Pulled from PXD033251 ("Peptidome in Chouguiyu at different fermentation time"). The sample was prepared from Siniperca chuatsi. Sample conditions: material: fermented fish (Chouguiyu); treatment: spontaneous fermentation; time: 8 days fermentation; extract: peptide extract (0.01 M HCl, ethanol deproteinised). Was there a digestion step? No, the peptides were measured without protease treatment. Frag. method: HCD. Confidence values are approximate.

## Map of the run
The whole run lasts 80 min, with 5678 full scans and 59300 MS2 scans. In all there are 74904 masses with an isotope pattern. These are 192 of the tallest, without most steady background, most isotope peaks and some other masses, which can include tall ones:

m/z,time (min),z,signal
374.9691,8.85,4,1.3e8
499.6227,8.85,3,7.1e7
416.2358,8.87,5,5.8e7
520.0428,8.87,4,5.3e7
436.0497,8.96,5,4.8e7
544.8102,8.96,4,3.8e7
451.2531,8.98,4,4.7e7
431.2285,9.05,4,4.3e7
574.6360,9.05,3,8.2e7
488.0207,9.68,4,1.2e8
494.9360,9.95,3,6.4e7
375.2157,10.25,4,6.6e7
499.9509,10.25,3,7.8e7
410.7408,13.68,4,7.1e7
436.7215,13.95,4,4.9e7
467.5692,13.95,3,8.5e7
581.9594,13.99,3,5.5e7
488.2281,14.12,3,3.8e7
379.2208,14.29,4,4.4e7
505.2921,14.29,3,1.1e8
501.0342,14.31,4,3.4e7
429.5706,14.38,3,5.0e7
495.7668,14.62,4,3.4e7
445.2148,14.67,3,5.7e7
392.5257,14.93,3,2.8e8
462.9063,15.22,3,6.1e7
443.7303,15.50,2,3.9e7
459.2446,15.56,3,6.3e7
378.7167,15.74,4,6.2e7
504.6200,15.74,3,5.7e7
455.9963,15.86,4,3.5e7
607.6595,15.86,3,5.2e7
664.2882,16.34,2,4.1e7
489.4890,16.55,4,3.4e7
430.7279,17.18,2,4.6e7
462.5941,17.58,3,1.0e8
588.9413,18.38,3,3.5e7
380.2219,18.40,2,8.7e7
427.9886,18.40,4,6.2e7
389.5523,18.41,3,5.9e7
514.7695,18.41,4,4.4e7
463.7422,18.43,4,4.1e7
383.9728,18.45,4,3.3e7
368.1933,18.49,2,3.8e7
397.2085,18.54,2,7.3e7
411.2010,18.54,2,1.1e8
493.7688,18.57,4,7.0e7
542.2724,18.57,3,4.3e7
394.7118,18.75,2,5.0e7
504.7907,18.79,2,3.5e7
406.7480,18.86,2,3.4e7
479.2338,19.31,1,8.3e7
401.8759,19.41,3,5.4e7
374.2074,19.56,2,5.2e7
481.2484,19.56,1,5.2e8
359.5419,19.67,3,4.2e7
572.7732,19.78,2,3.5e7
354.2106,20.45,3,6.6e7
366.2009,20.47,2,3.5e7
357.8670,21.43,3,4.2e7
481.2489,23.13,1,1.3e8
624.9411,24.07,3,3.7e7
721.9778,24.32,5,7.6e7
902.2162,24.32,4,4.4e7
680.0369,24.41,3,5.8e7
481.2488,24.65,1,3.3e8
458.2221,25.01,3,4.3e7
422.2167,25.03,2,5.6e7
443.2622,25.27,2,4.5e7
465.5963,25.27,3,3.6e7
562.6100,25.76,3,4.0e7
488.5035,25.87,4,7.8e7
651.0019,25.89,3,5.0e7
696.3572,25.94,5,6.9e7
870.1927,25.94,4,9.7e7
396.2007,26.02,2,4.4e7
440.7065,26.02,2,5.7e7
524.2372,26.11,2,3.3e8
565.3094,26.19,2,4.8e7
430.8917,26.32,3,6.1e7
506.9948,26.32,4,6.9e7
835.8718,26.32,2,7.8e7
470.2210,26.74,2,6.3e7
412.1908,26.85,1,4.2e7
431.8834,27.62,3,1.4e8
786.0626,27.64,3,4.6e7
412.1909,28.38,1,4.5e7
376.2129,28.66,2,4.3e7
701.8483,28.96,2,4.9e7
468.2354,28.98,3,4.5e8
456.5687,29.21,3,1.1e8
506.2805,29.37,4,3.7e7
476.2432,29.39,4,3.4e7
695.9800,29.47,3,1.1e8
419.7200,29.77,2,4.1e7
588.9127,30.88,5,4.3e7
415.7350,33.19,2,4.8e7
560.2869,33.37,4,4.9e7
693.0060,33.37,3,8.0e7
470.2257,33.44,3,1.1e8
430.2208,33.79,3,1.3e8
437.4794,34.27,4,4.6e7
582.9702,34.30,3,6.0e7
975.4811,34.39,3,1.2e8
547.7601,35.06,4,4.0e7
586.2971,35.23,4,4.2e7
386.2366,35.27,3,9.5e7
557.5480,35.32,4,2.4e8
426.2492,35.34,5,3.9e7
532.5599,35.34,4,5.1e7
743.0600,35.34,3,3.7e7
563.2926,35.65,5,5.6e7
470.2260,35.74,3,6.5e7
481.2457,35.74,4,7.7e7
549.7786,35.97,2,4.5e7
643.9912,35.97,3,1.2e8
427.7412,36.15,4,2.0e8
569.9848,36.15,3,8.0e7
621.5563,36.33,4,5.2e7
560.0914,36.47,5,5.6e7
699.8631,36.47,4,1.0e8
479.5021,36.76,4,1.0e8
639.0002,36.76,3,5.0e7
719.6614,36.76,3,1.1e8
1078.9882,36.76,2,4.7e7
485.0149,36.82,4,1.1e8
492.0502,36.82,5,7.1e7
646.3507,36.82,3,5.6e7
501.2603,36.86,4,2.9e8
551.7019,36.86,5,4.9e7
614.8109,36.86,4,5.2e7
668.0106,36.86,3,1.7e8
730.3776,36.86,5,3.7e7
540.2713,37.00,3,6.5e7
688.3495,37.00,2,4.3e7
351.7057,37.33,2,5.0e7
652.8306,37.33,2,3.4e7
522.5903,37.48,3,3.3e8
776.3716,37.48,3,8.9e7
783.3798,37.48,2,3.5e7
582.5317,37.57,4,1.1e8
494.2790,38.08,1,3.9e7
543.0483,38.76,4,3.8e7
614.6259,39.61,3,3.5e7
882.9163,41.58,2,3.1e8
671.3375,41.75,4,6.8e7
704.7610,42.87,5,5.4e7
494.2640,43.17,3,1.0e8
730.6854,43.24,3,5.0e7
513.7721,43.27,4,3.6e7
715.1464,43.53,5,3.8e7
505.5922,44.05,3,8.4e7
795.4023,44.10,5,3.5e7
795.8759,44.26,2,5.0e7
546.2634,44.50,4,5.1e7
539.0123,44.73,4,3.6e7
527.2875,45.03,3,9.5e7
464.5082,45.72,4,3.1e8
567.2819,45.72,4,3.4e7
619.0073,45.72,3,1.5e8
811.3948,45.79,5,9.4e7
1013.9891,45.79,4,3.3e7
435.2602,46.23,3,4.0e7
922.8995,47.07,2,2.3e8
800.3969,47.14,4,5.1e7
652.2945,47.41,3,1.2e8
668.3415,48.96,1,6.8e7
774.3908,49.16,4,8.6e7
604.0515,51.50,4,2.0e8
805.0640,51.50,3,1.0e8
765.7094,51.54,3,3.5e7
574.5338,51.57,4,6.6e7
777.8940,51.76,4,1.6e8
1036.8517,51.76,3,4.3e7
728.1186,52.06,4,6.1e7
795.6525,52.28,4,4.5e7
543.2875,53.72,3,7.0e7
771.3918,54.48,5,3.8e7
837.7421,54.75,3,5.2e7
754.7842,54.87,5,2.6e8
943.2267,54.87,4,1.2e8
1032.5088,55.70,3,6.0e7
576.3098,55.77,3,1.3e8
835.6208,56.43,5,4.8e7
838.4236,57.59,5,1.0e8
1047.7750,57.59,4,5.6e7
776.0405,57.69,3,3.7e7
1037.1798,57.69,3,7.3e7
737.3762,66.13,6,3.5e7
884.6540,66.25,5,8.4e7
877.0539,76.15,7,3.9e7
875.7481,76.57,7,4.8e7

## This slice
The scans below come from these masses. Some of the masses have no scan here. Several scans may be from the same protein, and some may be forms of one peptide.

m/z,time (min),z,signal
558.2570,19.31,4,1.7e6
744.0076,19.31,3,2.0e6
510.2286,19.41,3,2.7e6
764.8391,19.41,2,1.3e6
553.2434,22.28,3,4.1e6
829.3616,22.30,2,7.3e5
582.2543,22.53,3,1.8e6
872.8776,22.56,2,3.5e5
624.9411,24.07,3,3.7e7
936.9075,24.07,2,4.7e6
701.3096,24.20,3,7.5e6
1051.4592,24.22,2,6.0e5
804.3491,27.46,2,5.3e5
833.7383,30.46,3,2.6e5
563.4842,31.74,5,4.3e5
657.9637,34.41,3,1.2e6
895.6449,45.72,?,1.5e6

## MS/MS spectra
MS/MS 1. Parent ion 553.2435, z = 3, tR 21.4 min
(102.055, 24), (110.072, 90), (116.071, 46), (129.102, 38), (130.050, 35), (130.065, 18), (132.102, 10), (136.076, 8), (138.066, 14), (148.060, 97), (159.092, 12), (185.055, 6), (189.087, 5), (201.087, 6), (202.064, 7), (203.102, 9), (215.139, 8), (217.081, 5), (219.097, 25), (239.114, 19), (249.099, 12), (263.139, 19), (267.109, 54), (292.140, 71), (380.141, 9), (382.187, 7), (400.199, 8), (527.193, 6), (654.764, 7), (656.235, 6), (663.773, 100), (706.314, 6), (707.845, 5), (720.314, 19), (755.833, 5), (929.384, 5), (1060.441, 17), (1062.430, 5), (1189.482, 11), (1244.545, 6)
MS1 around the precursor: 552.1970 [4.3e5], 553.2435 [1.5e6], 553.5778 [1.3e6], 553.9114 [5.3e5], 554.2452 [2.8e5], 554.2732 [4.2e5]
Fragment assignments:
| m/z | ion |
|---|---|
| 148.060 | y1 |
| 219.097 | y2 |
| 267.109 | b2 |
| 527.193 | b4 |
| 656.235 | b5 |
| 663.773 | b11++ |
| 720.314 | b12++ |
| 755.833 | b13++ |
| 130.050 | y1-H2O |
| 201.087 | y2-H2O |
| 249.099 | b2-H2O |
| 380.141 | b3-H2O |
| 654.764 | b11-H2O++ |
| 239.114 | a2 |
| 102.055 | immonium E |
| 110.072 | immonium H |
Peptide candidates: {"HEMEEAQERADIAE": 0.90}
Protein: Fast skeletal muscle myosin heavy chain isoform 3 (G0YU50, Siniperca chuatsi)

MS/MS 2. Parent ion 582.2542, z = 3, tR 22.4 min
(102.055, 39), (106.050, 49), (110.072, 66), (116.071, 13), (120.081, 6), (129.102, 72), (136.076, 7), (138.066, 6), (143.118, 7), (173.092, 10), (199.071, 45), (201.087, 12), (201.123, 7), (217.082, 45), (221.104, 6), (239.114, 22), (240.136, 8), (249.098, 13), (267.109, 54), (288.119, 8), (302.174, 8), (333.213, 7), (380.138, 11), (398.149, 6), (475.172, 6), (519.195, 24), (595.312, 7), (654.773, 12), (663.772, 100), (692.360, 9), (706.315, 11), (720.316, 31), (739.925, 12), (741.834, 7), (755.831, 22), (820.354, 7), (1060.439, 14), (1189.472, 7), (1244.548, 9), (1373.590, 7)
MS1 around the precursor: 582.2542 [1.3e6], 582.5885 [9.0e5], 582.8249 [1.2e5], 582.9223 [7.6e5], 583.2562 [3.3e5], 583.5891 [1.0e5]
Against scan 1, the neutral mass is about 87.03 Da heavier. The peaks in common include that scan's b2, b11++, b12++ and b13++.
Fragment assignments:
| m/z | ion |
|---|---|
| 106.050 | y1 |
| 267.109 | b2 |
| 398.149 | b3 |
| 663.772 | b11++ |
| 720.316 | b12++ |
| 755.831 | b13++ |
| 820.354 | b14++ |
| 217.082 | y2-H2O |
| 288.119 | y3-H2O |
| 249.098 | b2-H2O |
| 380.138 | b3-H2O |
| 654.773 | b11-H2O++ |
| 239.114 | a2 |
| 173.092 | int(EA-CO) |
| 201.087 | int(EA) |
| 102.055 | immonium E |
| 110.072 | immonium H |
Peptide candidates: {"HEMEEAQERADIAES": 0.90}
Protein: Fast skeletal muscle myosin heavy chain isoform 3 (G0YU50, Siniperca chuatsi)

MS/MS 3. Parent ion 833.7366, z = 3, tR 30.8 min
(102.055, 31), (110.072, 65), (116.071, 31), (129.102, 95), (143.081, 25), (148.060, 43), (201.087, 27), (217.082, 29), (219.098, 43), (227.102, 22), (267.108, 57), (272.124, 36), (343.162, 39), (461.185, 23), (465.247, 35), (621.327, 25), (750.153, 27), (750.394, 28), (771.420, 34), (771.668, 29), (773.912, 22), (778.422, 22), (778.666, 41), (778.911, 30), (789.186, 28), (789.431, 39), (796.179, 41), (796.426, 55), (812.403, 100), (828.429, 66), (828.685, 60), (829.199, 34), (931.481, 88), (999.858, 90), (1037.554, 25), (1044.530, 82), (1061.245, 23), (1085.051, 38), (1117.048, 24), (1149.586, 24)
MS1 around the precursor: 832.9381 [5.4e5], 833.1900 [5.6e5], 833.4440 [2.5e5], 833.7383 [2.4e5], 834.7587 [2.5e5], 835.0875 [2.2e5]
Fragment assignments:
| m/z | ion |
|---|---|
| 1117.048 | y19++ |
| 267.108 | b2 |
| 1085.051 | y19-CH4SO++ |
| 812.403 | parent-CH4SO+++ |
| 102.055 | immonium E |
| 110.072 | immonium H |
Peptide candidates: {"HEM(ox)EEAQERADIAESQVNKLR": 0.60}
Protein: Fast skeletal muscle myosin heavy chain isoform 3 (G0YU50, Siniperca chuatsi), if the peptide is right

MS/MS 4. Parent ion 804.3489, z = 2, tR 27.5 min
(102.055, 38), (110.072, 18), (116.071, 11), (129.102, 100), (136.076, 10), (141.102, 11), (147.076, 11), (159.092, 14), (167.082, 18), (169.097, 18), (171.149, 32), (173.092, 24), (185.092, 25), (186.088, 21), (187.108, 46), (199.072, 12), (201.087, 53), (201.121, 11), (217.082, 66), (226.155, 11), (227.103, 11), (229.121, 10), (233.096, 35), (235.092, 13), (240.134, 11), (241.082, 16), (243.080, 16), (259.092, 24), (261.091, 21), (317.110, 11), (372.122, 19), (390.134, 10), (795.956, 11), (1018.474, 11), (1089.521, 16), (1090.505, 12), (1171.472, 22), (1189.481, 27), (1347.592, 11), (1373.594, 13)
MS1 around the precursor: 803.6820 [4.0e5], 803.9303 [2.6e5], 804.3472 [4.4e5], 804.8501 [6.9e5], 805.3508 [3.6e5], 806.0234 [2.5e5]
Fragment assignments:
| m/z | ion |
|---|---|
| 235.092 | y2 |
| 1018.474 | y9 |
| 1089.521 | y10 |
| 1347.592 | y12 |
| 261.091 | b2 |
| 390.134 | b3 |
| 1189.481 | b10 |
| 1373.594 | b12 |
| 217.082 | y2-H2O |
| 243.080 | b2-H2O |
| 372.122 | b3-H2O |
| 1171.472 | b10-H2O |
| 102.055 | a1 |
| 233.096 | a2 |
Peptide candidates: {"EMEEAQERADIAES": 0.90}
Protein: Fast skeletal muscle myosin heavy chain isoform 3 (G0YU50, Siniperca chuatsi)

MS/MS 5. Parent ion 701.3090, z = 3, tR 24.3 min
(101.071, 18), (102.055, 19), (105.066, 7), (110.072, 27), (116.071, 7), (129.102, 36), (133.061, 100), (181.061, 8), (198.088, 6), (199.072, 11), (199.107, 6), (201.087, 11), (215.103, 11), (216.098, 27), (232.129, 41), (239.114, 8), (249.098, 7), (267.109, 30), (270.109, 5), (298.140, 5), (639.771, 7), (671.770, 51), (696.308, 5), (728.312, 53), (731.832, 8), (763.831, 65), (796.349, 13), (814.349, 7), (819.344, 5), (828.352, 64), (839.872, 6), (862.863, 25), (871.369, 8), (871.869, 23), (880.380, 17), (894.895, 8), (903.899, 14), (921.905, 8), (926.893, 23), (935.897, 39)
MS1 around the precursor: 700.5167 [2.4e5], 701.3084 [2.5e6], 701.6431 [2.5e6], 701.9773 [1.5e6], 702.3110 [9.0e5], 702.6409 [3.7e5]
Fragment assignments:
| m/z | ion |
|---|---|
| 133.061 | y1 |
| 232.129 | y2 |
| 267.109 | b2 |
| 671.770 | b11++ |
| 728.312 | b12++ |
| 763.831 | b13++ |
| 828.352 | b14++ |
| 871.869 | b15++ |
| 935.897 | b16++ |
| 215.103 | y2-NH3 |
| 249.098 | b2-H2O |
| 819.344 | b14-H2O++ |
| 862.863 | b15-H2O++ |
| 926.893 | b16-H2O++ |
| 239.114 | a2 |
| 198.088 | int(SQ-H2O) |
| 201.087 | int(EA) |
| 216.098 | int(SQ) |
| 101.071 | immonium Q |
| 102.055 | immonium E |
| 110.072 | immonium H |
Peptide candidates: {"HEM(ox)EEAQERADIAESQVN": 0.90}
Protein: Fast skeletal muscle myosin heavy chain isoform 3 (G0YU50, Siniperca chuatsi)

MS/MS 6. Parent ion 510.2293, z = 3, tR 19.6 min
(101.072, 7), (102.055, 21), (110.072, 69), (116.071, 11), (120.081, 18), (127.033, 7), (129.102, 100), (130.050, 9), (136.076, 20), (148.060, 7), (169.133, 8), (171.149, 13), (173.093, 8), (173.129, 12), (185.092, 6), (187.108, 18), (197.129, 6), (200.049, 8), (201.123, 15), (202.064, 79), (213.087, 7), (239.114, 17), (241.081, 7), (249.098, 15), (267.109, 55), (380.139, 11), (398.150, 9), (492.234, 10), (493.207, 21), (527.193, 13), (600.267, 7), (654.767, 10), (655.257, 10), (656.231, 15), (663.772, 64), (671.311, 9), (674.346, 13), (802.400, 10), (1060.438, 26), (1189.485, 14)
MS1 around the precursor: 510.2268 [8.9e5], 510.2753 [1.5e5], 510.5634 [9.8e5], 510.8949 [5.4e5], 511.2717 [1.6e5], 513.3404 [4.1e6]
Relative to scan 1, this peptide measures about 129.04 Da lighter. Recurring here: scan 1's b2, b4, b5 and b11++.
Fragment assignments:
| m/z | ion |
|---|---|
| 674.346 | y6 |
| 802.400 | y7 |
| 267.109 | b2 |
| 398.150 | b3 |
| 527.193 | b4 |
| 656.231 | b5 |
| 663.772 | b11++ |
| 249.098 | b2-H2O |
| 380.139 | b3-H2O |
| 654.767 | b11-H2O++ |
| 655.257 | b11-NH3++ |
| 239.114 | a2 |
| 101.072 | immonium Q |
| 102.055 | immonium E |
| 110.072 | immonium H |
Peptide candidates: {"HEMEEAQERADIA": 0.99}
Protein: Fast skeletal muscle myosin heavy chain isoform 3 (G0YU50, Siniperca chuatsi)

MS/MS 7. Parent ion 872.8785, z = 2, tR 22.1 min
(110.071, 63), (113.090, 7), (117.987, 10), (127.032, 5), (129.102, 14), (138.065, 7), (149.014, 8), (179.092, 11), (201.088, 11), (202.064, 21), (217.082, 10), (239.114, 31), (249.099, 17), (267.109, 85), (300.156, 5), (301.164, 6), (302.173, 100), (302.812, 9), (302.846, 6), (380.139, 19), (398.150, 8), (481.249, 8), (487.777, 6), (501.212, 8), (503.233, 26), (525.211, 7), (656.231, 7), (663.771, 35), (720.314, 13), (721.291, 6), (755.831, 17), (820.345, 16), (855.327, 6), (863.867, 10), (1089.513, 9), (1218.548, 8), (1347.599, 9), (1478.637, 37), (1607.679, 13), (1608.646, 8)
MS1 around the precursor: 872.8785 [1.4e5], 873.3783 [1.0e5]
The same neutral mass as scan 2, in a different charge state and at about the same time. Recurring here: that scan's b2, b3, b11++, b12++, b13++ and b14++.
Fragment assignments:
| m/z | ion |
|---|---|
| 1089.513 | y10 |
| 1218.548 | y11 |
| 1347.599 | y12 |
| 1478.637 | y13 |
| 1607.679 | y14 |
| 267.109 | b2 |
| 398.150 | b3 |
| 656.231 | b5 |
| 855.327 | b7 |
| 663.771 | b11++ |
| 720.314 | b12++ |
| 755.831 | b13++ |
| 820.345 | b14++ |
| 217.082 | y2-H2O |
| 249.099 | b2-H2O |
| 380.139 | b3-H2O |
| 239.114 | a2 |
| 863.867 | parent-H2O++ |
| 201.088 | int(EA) |
| 300.156 | int(ADI) |
| 110.071 | immonium H |
Peptide candidates: {"HEMEEAQERADIAES": 0.99}
Protein: Fast skeletal muscle myosin heavy chain isoform 3 (G0YU50, Siniperca chuatsi)

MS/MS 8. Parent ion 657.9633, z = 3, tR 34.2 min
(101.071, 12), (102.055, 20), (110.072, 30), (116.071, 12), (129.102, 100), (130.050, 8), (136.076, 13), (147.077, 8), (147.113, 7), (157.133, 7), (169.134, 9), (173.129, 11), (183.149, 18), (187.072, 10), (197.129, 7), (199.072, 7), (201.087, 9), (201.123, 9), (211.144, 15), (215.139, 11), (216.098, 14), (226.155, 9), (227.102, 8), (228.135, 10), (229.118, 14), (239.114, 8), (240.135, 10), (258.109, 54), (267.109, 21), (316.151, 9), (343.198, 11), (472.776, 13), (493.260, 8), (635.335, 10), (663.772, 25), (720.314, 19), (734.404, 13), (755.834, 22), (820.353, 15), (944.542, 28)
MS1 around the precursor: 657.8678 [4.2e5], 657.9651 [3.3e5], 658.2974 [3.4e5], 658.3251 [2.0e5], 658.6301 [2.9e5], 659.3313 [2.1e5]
Relative to scan 7, this peptide measures about 227.13 Da heavier. Shared peaks include scan 7's b2, b11++, b12++, b13++ and b14++.
Fragment assignments:
| m/z | ion |
|---|---|
| 267.109 | b2 |
| 663.772 | b11++ |
| 720.314 | b12++ |
| 755.834 | b13++ |
| 820.353 | b14++ |
| 228.135 | y2-H2O |
| 229.118 | y2-NH3 |
| 316.151 | y3-NH3 |
| 239.114 | a2 |
| 101.071 | immonium Q |
| 102.055 | immonium E |
| 110.072 | immonium H |
Peptide candidates: {"HEMEEAQERADIAESQV": 0.90}
Protein: Fast skeletal muscle myosin heavy chain isoform 3 (G0YU50, Siniperca chuatsi)

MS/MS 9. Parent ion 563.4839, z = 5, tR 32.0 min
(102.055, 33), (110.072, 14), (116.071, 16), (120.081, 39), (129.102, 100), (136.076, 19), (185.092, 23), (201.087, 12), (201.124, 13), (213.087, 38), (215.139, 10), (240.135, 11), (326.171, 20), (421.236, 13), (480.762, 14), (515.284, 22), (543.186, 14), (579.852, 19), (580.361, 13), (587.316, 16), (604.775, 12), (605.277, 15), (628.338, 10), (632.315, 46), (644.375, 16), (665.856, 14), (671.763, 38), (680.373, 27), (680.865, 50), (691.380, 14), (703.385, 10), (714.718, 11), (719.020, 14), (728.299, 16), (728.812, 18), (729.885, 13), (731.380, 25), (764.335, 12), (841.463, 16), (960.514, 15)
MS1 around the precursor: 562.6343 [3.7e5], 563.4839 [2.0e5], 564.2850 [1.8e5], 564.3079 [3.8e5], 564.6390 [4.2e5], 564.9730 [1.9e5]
Fragment assignments:
| m/z | ion |
|---|---|
| 579.852 | y10++ |
| 644.375 | y11++ |
| 714.718 | y19+++ |
| 543.186 | b4 |
| 671.763 | b11++ |
| 728.299 | b12++ |
| 102.055 | immonium E |
| 110.072 | immonium H |
Peptide candidates: {"HEM(ox)EEAQERADIAESQVNKLRVKS": 0.90}
Protein: Fast skeletal muscle myosin heavy chain isoform 3 (G0YU50, Siniperca chuatsi)

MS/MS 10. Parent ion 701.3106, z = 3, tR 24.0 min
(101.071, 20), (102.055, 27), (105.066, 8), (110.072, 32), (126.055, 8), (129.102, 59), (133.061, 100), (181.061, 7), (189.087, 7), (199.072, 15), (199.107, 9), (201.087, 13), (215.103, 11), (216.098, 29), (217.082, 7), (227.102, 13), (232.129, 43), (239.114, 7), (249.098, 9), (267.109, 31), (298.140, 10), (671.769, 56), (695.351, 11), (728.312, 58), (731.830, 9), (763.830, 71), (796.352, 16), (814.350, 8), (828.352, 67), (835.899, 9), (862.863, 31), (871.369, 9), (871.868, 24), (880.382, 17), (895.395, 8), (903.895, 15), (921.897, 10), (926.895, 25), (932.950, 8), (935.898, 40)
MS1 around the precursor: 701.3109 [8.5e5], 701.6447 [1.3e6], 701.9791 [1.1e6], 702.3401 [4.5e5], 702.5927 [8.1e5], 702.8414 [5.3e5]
The same precursor as scan 5 and at about the same time. The peaks in common include that scan's b11++, b12++, b13++, b14++, b15++, b16++, y1 and y2.
Fragment assignments:
| m/z | ion |
|---|---|
| 133.061 | y1 |
| 232.129 | y2 |
| 267.109 | b2 |
| 671.769 | b11++ |
| 728.312 | b12++ |
| 763.830 | b13++ |
| 828.352 | b14++ |
| 871.868 | b15++ |
| 935.898 | b16++ |
| 215.103 | y2-NH3 |
| 249.098 | b2-H2O |
| 862.863 | b15-H2O++ |
| 926.895 | b16-H2O++ |
| 239.114 | a2 |
| 189.087 | int(ES-CO) |
| 199.072 | int(ES-H2O) |
| 201.087 | int(EA) |
| 216.098 | int(SQ) |
| 217.082 | int(ES) |
| 101.071 | immonium Q |
| 102.055 | immonium E |
| 110.072 | immonium H |
Peptide candidates: {"HEM(ox)EEAQERADIAESQVN": 0.90}
Protein: Fast skeletal muscle myosin heavy chain isoform 3 (G0YU50, Siniperca chuatsi)

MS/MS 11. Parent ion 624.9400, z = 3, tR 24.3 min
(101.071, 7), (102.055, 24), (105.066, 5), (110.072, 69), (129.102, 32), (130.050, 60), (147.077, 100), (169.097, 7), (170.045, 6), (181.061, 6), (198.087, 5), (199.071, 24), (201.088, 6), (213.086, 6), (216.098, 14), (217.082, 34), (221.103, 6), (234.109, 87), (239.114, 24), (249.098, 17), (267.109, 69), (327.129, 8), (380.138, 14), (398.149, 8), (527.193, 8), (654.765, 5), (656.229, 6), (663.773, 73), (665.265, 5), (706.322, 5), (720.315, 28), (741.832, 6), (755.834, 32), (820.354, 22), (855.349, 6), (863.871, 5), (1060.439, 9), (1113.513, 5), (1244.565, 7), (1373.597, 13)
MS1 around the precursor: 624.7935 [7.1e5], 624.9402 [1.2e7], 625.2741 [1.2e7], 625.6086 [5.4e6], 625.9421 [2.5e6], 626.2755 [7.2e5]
Relative to scan 8, this peptide measures about 99.07 Da lighter. The peaks in common include that scan's b2, b11++, b12++, b13++ and b14++.
Fragment assignments:
| m/z | ion |
|---|---|
| 147.077 | y1 |
| 234.109 | y2 |
| 267.109 | b2 |
| 398.149 | b3 |
| 527.193 | b4 |
| 656.229 | b5 |
| 663.773 | b11++ |
| 720.315 | b12++ |
| 755.834 | b13++ |
| 820.354 | b14++ |
| 863.871 | b15++ |
| 130.050 | y1-NH3 |
| 216.098 | y2-H2O |
| 217.082 | y2-NH3 |
| 249.098 | b2-H2O |
| 380.138 | b3-H2O |
| 654.765 | b11-H2O++ |
| 239.114 | a2 |
| 201.088 | int(EA) |
| 101.071 | immonium Q |
| 102.055 | immonium E |
| 110.072 | immonium H |
Peptide candidates: {"HEMEEAQERADIAESQ": 0.99}
Protein: Fast skeletal muscle myosin heavy chain isoform 3 (G0YU50, Siniperca chuatsi)

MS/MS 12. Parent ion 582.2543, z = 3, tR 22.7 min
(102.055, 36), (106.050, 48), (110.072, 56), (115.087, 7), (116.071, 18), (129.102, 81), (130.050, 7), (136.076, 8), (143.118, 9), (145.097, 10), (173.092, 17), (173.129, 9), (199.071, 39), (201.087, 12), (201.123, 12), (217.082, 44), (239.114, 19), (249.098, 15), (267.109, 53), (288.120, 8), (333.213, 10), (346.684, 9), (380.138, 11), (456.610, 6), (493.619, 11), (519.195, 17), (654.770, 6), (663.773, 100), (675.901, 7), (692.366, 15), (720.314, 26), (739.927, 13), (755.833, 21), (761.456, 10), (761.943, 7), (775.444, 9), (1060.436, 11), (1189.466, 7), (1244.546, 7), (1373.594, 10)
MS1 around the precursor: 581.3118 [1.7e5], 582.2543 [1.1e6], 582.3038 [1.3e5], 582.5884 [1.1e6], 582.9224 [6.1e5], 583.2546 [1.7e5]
Same precursor as scan 2 and at about the same time. Shared peaks include scan 2's b2, b11++, b12++, b13++ and y1.
Fragment assignments:
| m/z | ion |
|---|---|
| 106.050 | y1 |
| 267.109 | b2 |
| 663.773 | b11++ |
| 720.314 | b12++ |
| 755.833 | b13++ |
| 217.082 | y2-H2O |
| 288.120 | y3-H2O |
| 249.098 | b2-H2O |
| 380.138 | b3-H2O |
| 654.770 | b11-H2O++ |
| 239.114 | a2 |
| 173.092 | int(EA-CO) |
| 201.087 | int(EA) |
| 102.055 | immonium E |
| 110.072 | immonium H |
Peptide candidates: {"HEMEEAQERADIAES": 0.90}
Protein: Fast skeletal muscle myosin heavy chain isoform 3 (G0YU50, Siniperca chuatsi)

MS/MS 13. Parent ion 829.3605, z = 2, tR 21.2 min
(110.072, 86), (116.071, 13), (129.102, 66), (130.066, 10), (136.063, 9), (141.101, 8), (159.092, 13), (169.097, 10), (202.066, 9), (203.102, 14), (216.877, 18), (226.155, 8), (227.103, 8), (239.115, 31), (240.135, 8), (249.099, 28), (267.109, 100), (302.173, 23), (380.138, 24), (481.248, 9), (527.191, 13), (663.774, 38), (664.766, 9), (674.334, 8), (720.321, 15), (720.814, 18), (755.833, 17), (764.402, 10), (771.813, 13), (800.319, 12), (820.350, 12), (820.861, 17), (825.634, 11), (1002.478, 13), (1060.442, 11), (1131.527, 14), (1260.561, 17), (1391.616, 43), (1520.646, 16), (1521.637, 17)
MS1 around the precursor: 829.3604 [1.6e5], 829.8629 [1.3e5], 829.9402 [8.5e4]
Same neutral mass as scan 1, in a different charge state and at about the same time. Recurring here: scan 1's b2, b4, b11++, b12++ and b13++.
Fragment assignments:
| m/z | ion |
|---|---|
| 674.334 | y6 |
| 1002.478 | y9 |
| 1131.527 | y10 |
| 1260.561 | y11 |
| 1391.616 | y12 |
| 1520.646 | y13 |
| 267.109 | b2 |
| 527.191 | b4 |
| 663.774 | b11++ |
| 720.321 | b12++ |
| 755.833 | b13++ |
| 249.099 | b2-H2O |
| 380.138 | b3-H2O |
| 239.115 | a2 |
| 820.350 | parent-H2O++ |
| 820.861 | parent-NH3++ |
| 110.072 | immonium H |
| 1521.637 | y13 isotope |
Peptide candidates: {"HEMEEAQERADIAE": 0.99}
Protein: Fast skeletal muscle myosin heavy chain isoform 3 (G0YU50, Siniperca chuatsi)

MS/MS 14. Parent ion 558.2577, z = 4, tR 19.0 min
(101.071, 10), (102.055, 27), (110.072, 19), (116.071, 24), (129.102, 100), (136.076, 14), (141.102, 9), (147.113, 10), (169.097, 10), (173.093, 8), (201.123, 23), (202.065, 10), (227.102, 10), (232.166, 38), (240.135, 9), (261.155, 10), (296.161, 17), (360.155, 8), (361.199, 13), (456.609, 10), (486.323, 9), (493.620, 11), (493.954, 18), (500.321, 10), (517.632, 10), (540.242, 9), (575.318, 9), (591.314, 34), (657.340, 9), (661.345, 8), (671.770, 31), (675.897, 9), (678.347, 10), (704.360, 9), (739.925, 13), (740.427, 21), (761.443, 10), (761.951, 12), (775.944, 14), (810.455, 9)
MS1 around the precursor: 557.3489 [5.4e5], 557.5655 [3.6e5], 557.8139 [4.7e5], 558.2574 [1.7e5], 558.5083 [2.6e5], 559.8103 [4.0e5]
Fragment assignments:
| m/z | ion |
|---|---|
| 147.113 | y1 |
| 261.155 | y2 |
| 575.318 | y5 |
| 704.360 | y6 |
| 671.770 | b11++ |
| 129.102 | y1-H2O |
| 101.071 | immonium Q |
| 102.055 | immonium E |
| 110.072 | immonium H |
Peptide candidates: {"HEM(ox)EEAQERADIAESQVNK": 0.90}
Protein: Fast skeletal muscle myosin heavy chain isoform 3 (G0YU50, Siniperca chuatsi)

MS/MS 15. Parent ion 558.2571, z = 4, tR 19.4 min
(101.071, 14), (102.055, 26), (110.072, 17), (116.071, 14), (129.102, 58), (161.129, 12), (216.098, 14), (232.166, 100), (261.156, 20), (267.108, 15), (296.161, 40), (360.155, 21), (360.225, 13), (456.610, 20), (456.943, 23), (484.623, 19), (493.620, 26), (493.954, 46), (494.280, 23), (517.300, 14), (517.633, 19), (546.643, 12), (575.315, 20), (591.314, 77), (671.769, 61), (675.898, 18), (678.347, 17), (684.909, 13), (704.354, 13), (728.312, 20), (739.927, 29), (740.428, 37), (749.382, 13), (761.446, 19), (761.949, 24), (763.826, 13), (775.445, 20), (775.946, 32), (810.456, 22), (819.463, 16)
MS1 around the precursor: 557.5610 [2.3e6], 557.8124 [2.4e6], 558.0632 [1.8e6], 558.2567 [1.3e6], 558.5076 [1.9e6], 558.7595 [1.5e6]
The same precursor as scan 14 and at about the same time. Recurring here: that scan's b11++, y2, y5 and y6.
Fragment assignments:
| m/z | ion |
|---|---|
| 261.156 | y2 |
| 360.225 | y3 |
| 575.315 | y5 |
| 704.354 | y6 |
| 267.108 | b2 |
| 671.769 | b11++ |
| 728.312 | b12++ |
| 763.826 | b13++ |
| 129.102 | y1-H2O |
| 101.071 | immonium Q |
| 102.055 | immonium E |
| 110.072 | immonium H |
Peptide candidates: {"HEM(ox)EEAQERADIAESQVNK": 0.90}
Protein: Fast skeletal muscle myosin heavy chain isoform 3 (G0YU50, Siniperca chuatsi)

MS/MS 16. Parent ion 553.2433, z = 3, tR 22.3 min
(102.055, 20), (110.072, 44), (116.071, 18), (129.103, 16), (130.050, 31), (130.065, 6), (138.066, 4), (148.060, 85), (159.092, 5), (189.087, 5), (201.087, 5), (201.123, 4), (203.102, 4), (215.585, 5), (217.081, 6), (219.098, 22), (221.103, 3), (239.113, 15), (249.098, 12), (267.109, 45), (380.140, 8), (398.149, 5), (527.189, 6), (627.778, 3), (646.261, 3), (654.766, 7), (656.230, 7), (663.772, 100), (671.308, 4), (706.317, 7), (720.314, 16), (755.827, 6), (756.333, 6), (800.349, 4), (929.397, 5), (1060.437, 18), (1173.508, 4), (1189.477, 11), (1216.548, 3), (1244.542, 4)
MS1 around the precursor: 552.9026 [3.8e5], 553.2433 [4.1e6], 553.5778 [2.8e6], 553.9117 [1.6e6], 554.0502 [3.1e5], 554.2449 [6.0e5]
The same precursor as scan 1. Shared peaks include that scan's b2, b4, b5, b11++, b12++, b13++, y1 and y2.
Fragment assignments:
| m/z | ion |
|---|---|
| 148.060 | y1 |
| 219.098 | y2 |
| 267.109 | b2 |
| 398.149 | b3 |
| 527.189 | b4 |
| 656.230 | b5 |
| 663.772 | b11++ |
| 720.314 | b12++ |
| 755.827 | b13++ |
| 130.050 | y1-H2O |
| 201.087 | y2-H2O |
| 249.098 | b2-H2O |
| 380.140 | b3-H2O |
| 654.766 | b11-H2O++ |
| 239.113 | a2 |
| 102.055 | immonium E |
| 110.072 | immonium H |
| 756.333 | b13++ isotope |
Peptide candidates: {"HEMEEAQERADIAE": 0.99}
Protein: Fast skeletal muscle myosin heavy chain isoform 3 (G0YU50, Siniperca chuatsi)

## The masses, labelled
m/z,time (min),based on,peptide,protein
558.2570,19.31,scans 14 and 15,HEM(ox)EEAQERADIAESQVNK,Fast skeletal muscle myosin heavy chain isoform 3 (G0YU50)
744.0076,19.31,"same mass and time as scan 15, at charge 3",HEM(ox)EEAQERADIAESQVNK,Fast skeletal muscle myosin heavy chain isoform 3 (G0YU50)
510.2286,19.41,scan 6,HEMEEAQERADIA,Fast skeletal muscle myosin heavy chain isoform 3 (G0YU50)
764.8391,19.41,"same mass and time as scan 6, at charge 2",HEMEEAQERADIA,Fast skeletal muscle myosin heavy chain isoform 3 (G0YU50)
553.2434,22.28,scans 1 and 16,HEMEEAQERADIAE,Fast skeletal muscle myosin heavy chain isoform 3 (G0YU50)
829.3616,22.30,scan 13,HEMEEAQERADIAE,Fast skeletal muscle myosin heavy chain isoform 3 (G0YU50)
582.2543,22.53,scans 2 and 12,HEMEEAQERADIAES,Fast skeletal muscle myosin heavy chain isoform 3 (G0YU50)
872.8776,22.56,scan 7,HEMEEAQERADIAES,Fast skeletal muscle myosin heavy chain isoform 3 (G0YU50)
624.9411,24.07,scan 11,HEMEEAQERADIAESQ,Fast skeletal muscle myosin heavy chain isoform 3 (G0YU50)
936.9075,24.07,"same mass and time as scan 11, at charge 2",HEMEEAQERADIAESQ,Fast skeletal muscle myosin heavy chain isoform 3 (G0YU50)
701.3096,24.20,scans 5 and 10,HEM(ox)EEAQERADIAESQVN,Fast skeletal muscle myosin heavy chain isoform 3 (G0YU50)
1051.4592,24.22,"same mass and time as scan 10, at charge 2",HEM(ox)EEAQERADIAESQVN,Fast skeletal muscle myosin heavy chain isoform 3 (G0YU50)
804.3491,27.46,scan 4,EMEEAQERADIAES,Fast skeletal muscle myosin heavy chain isoform 3 (G0YU50)
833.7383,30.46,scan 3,HEM(ox)EEAQERADIAESQVNKLR (uncertain),"Fast skeletal muscle myosin heavy chain isoform 3 (G0YU50), if the peptide is right"
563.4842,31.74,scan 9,HEM(ox)EEAQERADIAESQVNKLRVKS,Fast skeletal muscle myosin heavy chain isoform 3 (G0YU50)
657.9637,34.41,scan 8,HEMEEAQERADIAESQV,Fast skeletal muscle myosin heavy chain isoform 3 (G0YU50)
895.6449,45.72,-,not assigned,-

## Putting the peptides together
- Scans 1, 2, 4, 5, 6, 7, 8, 9, 10, 11, 12, 13, 14, 15 and 16: 9 peptides of Fast skeletal muscle myosin heavy chain isoform 3 (G0YU50, Siniperca chuatsi). These scans cover residues 1904-1927 of its 1937 residues. Scan 3 may belong here too.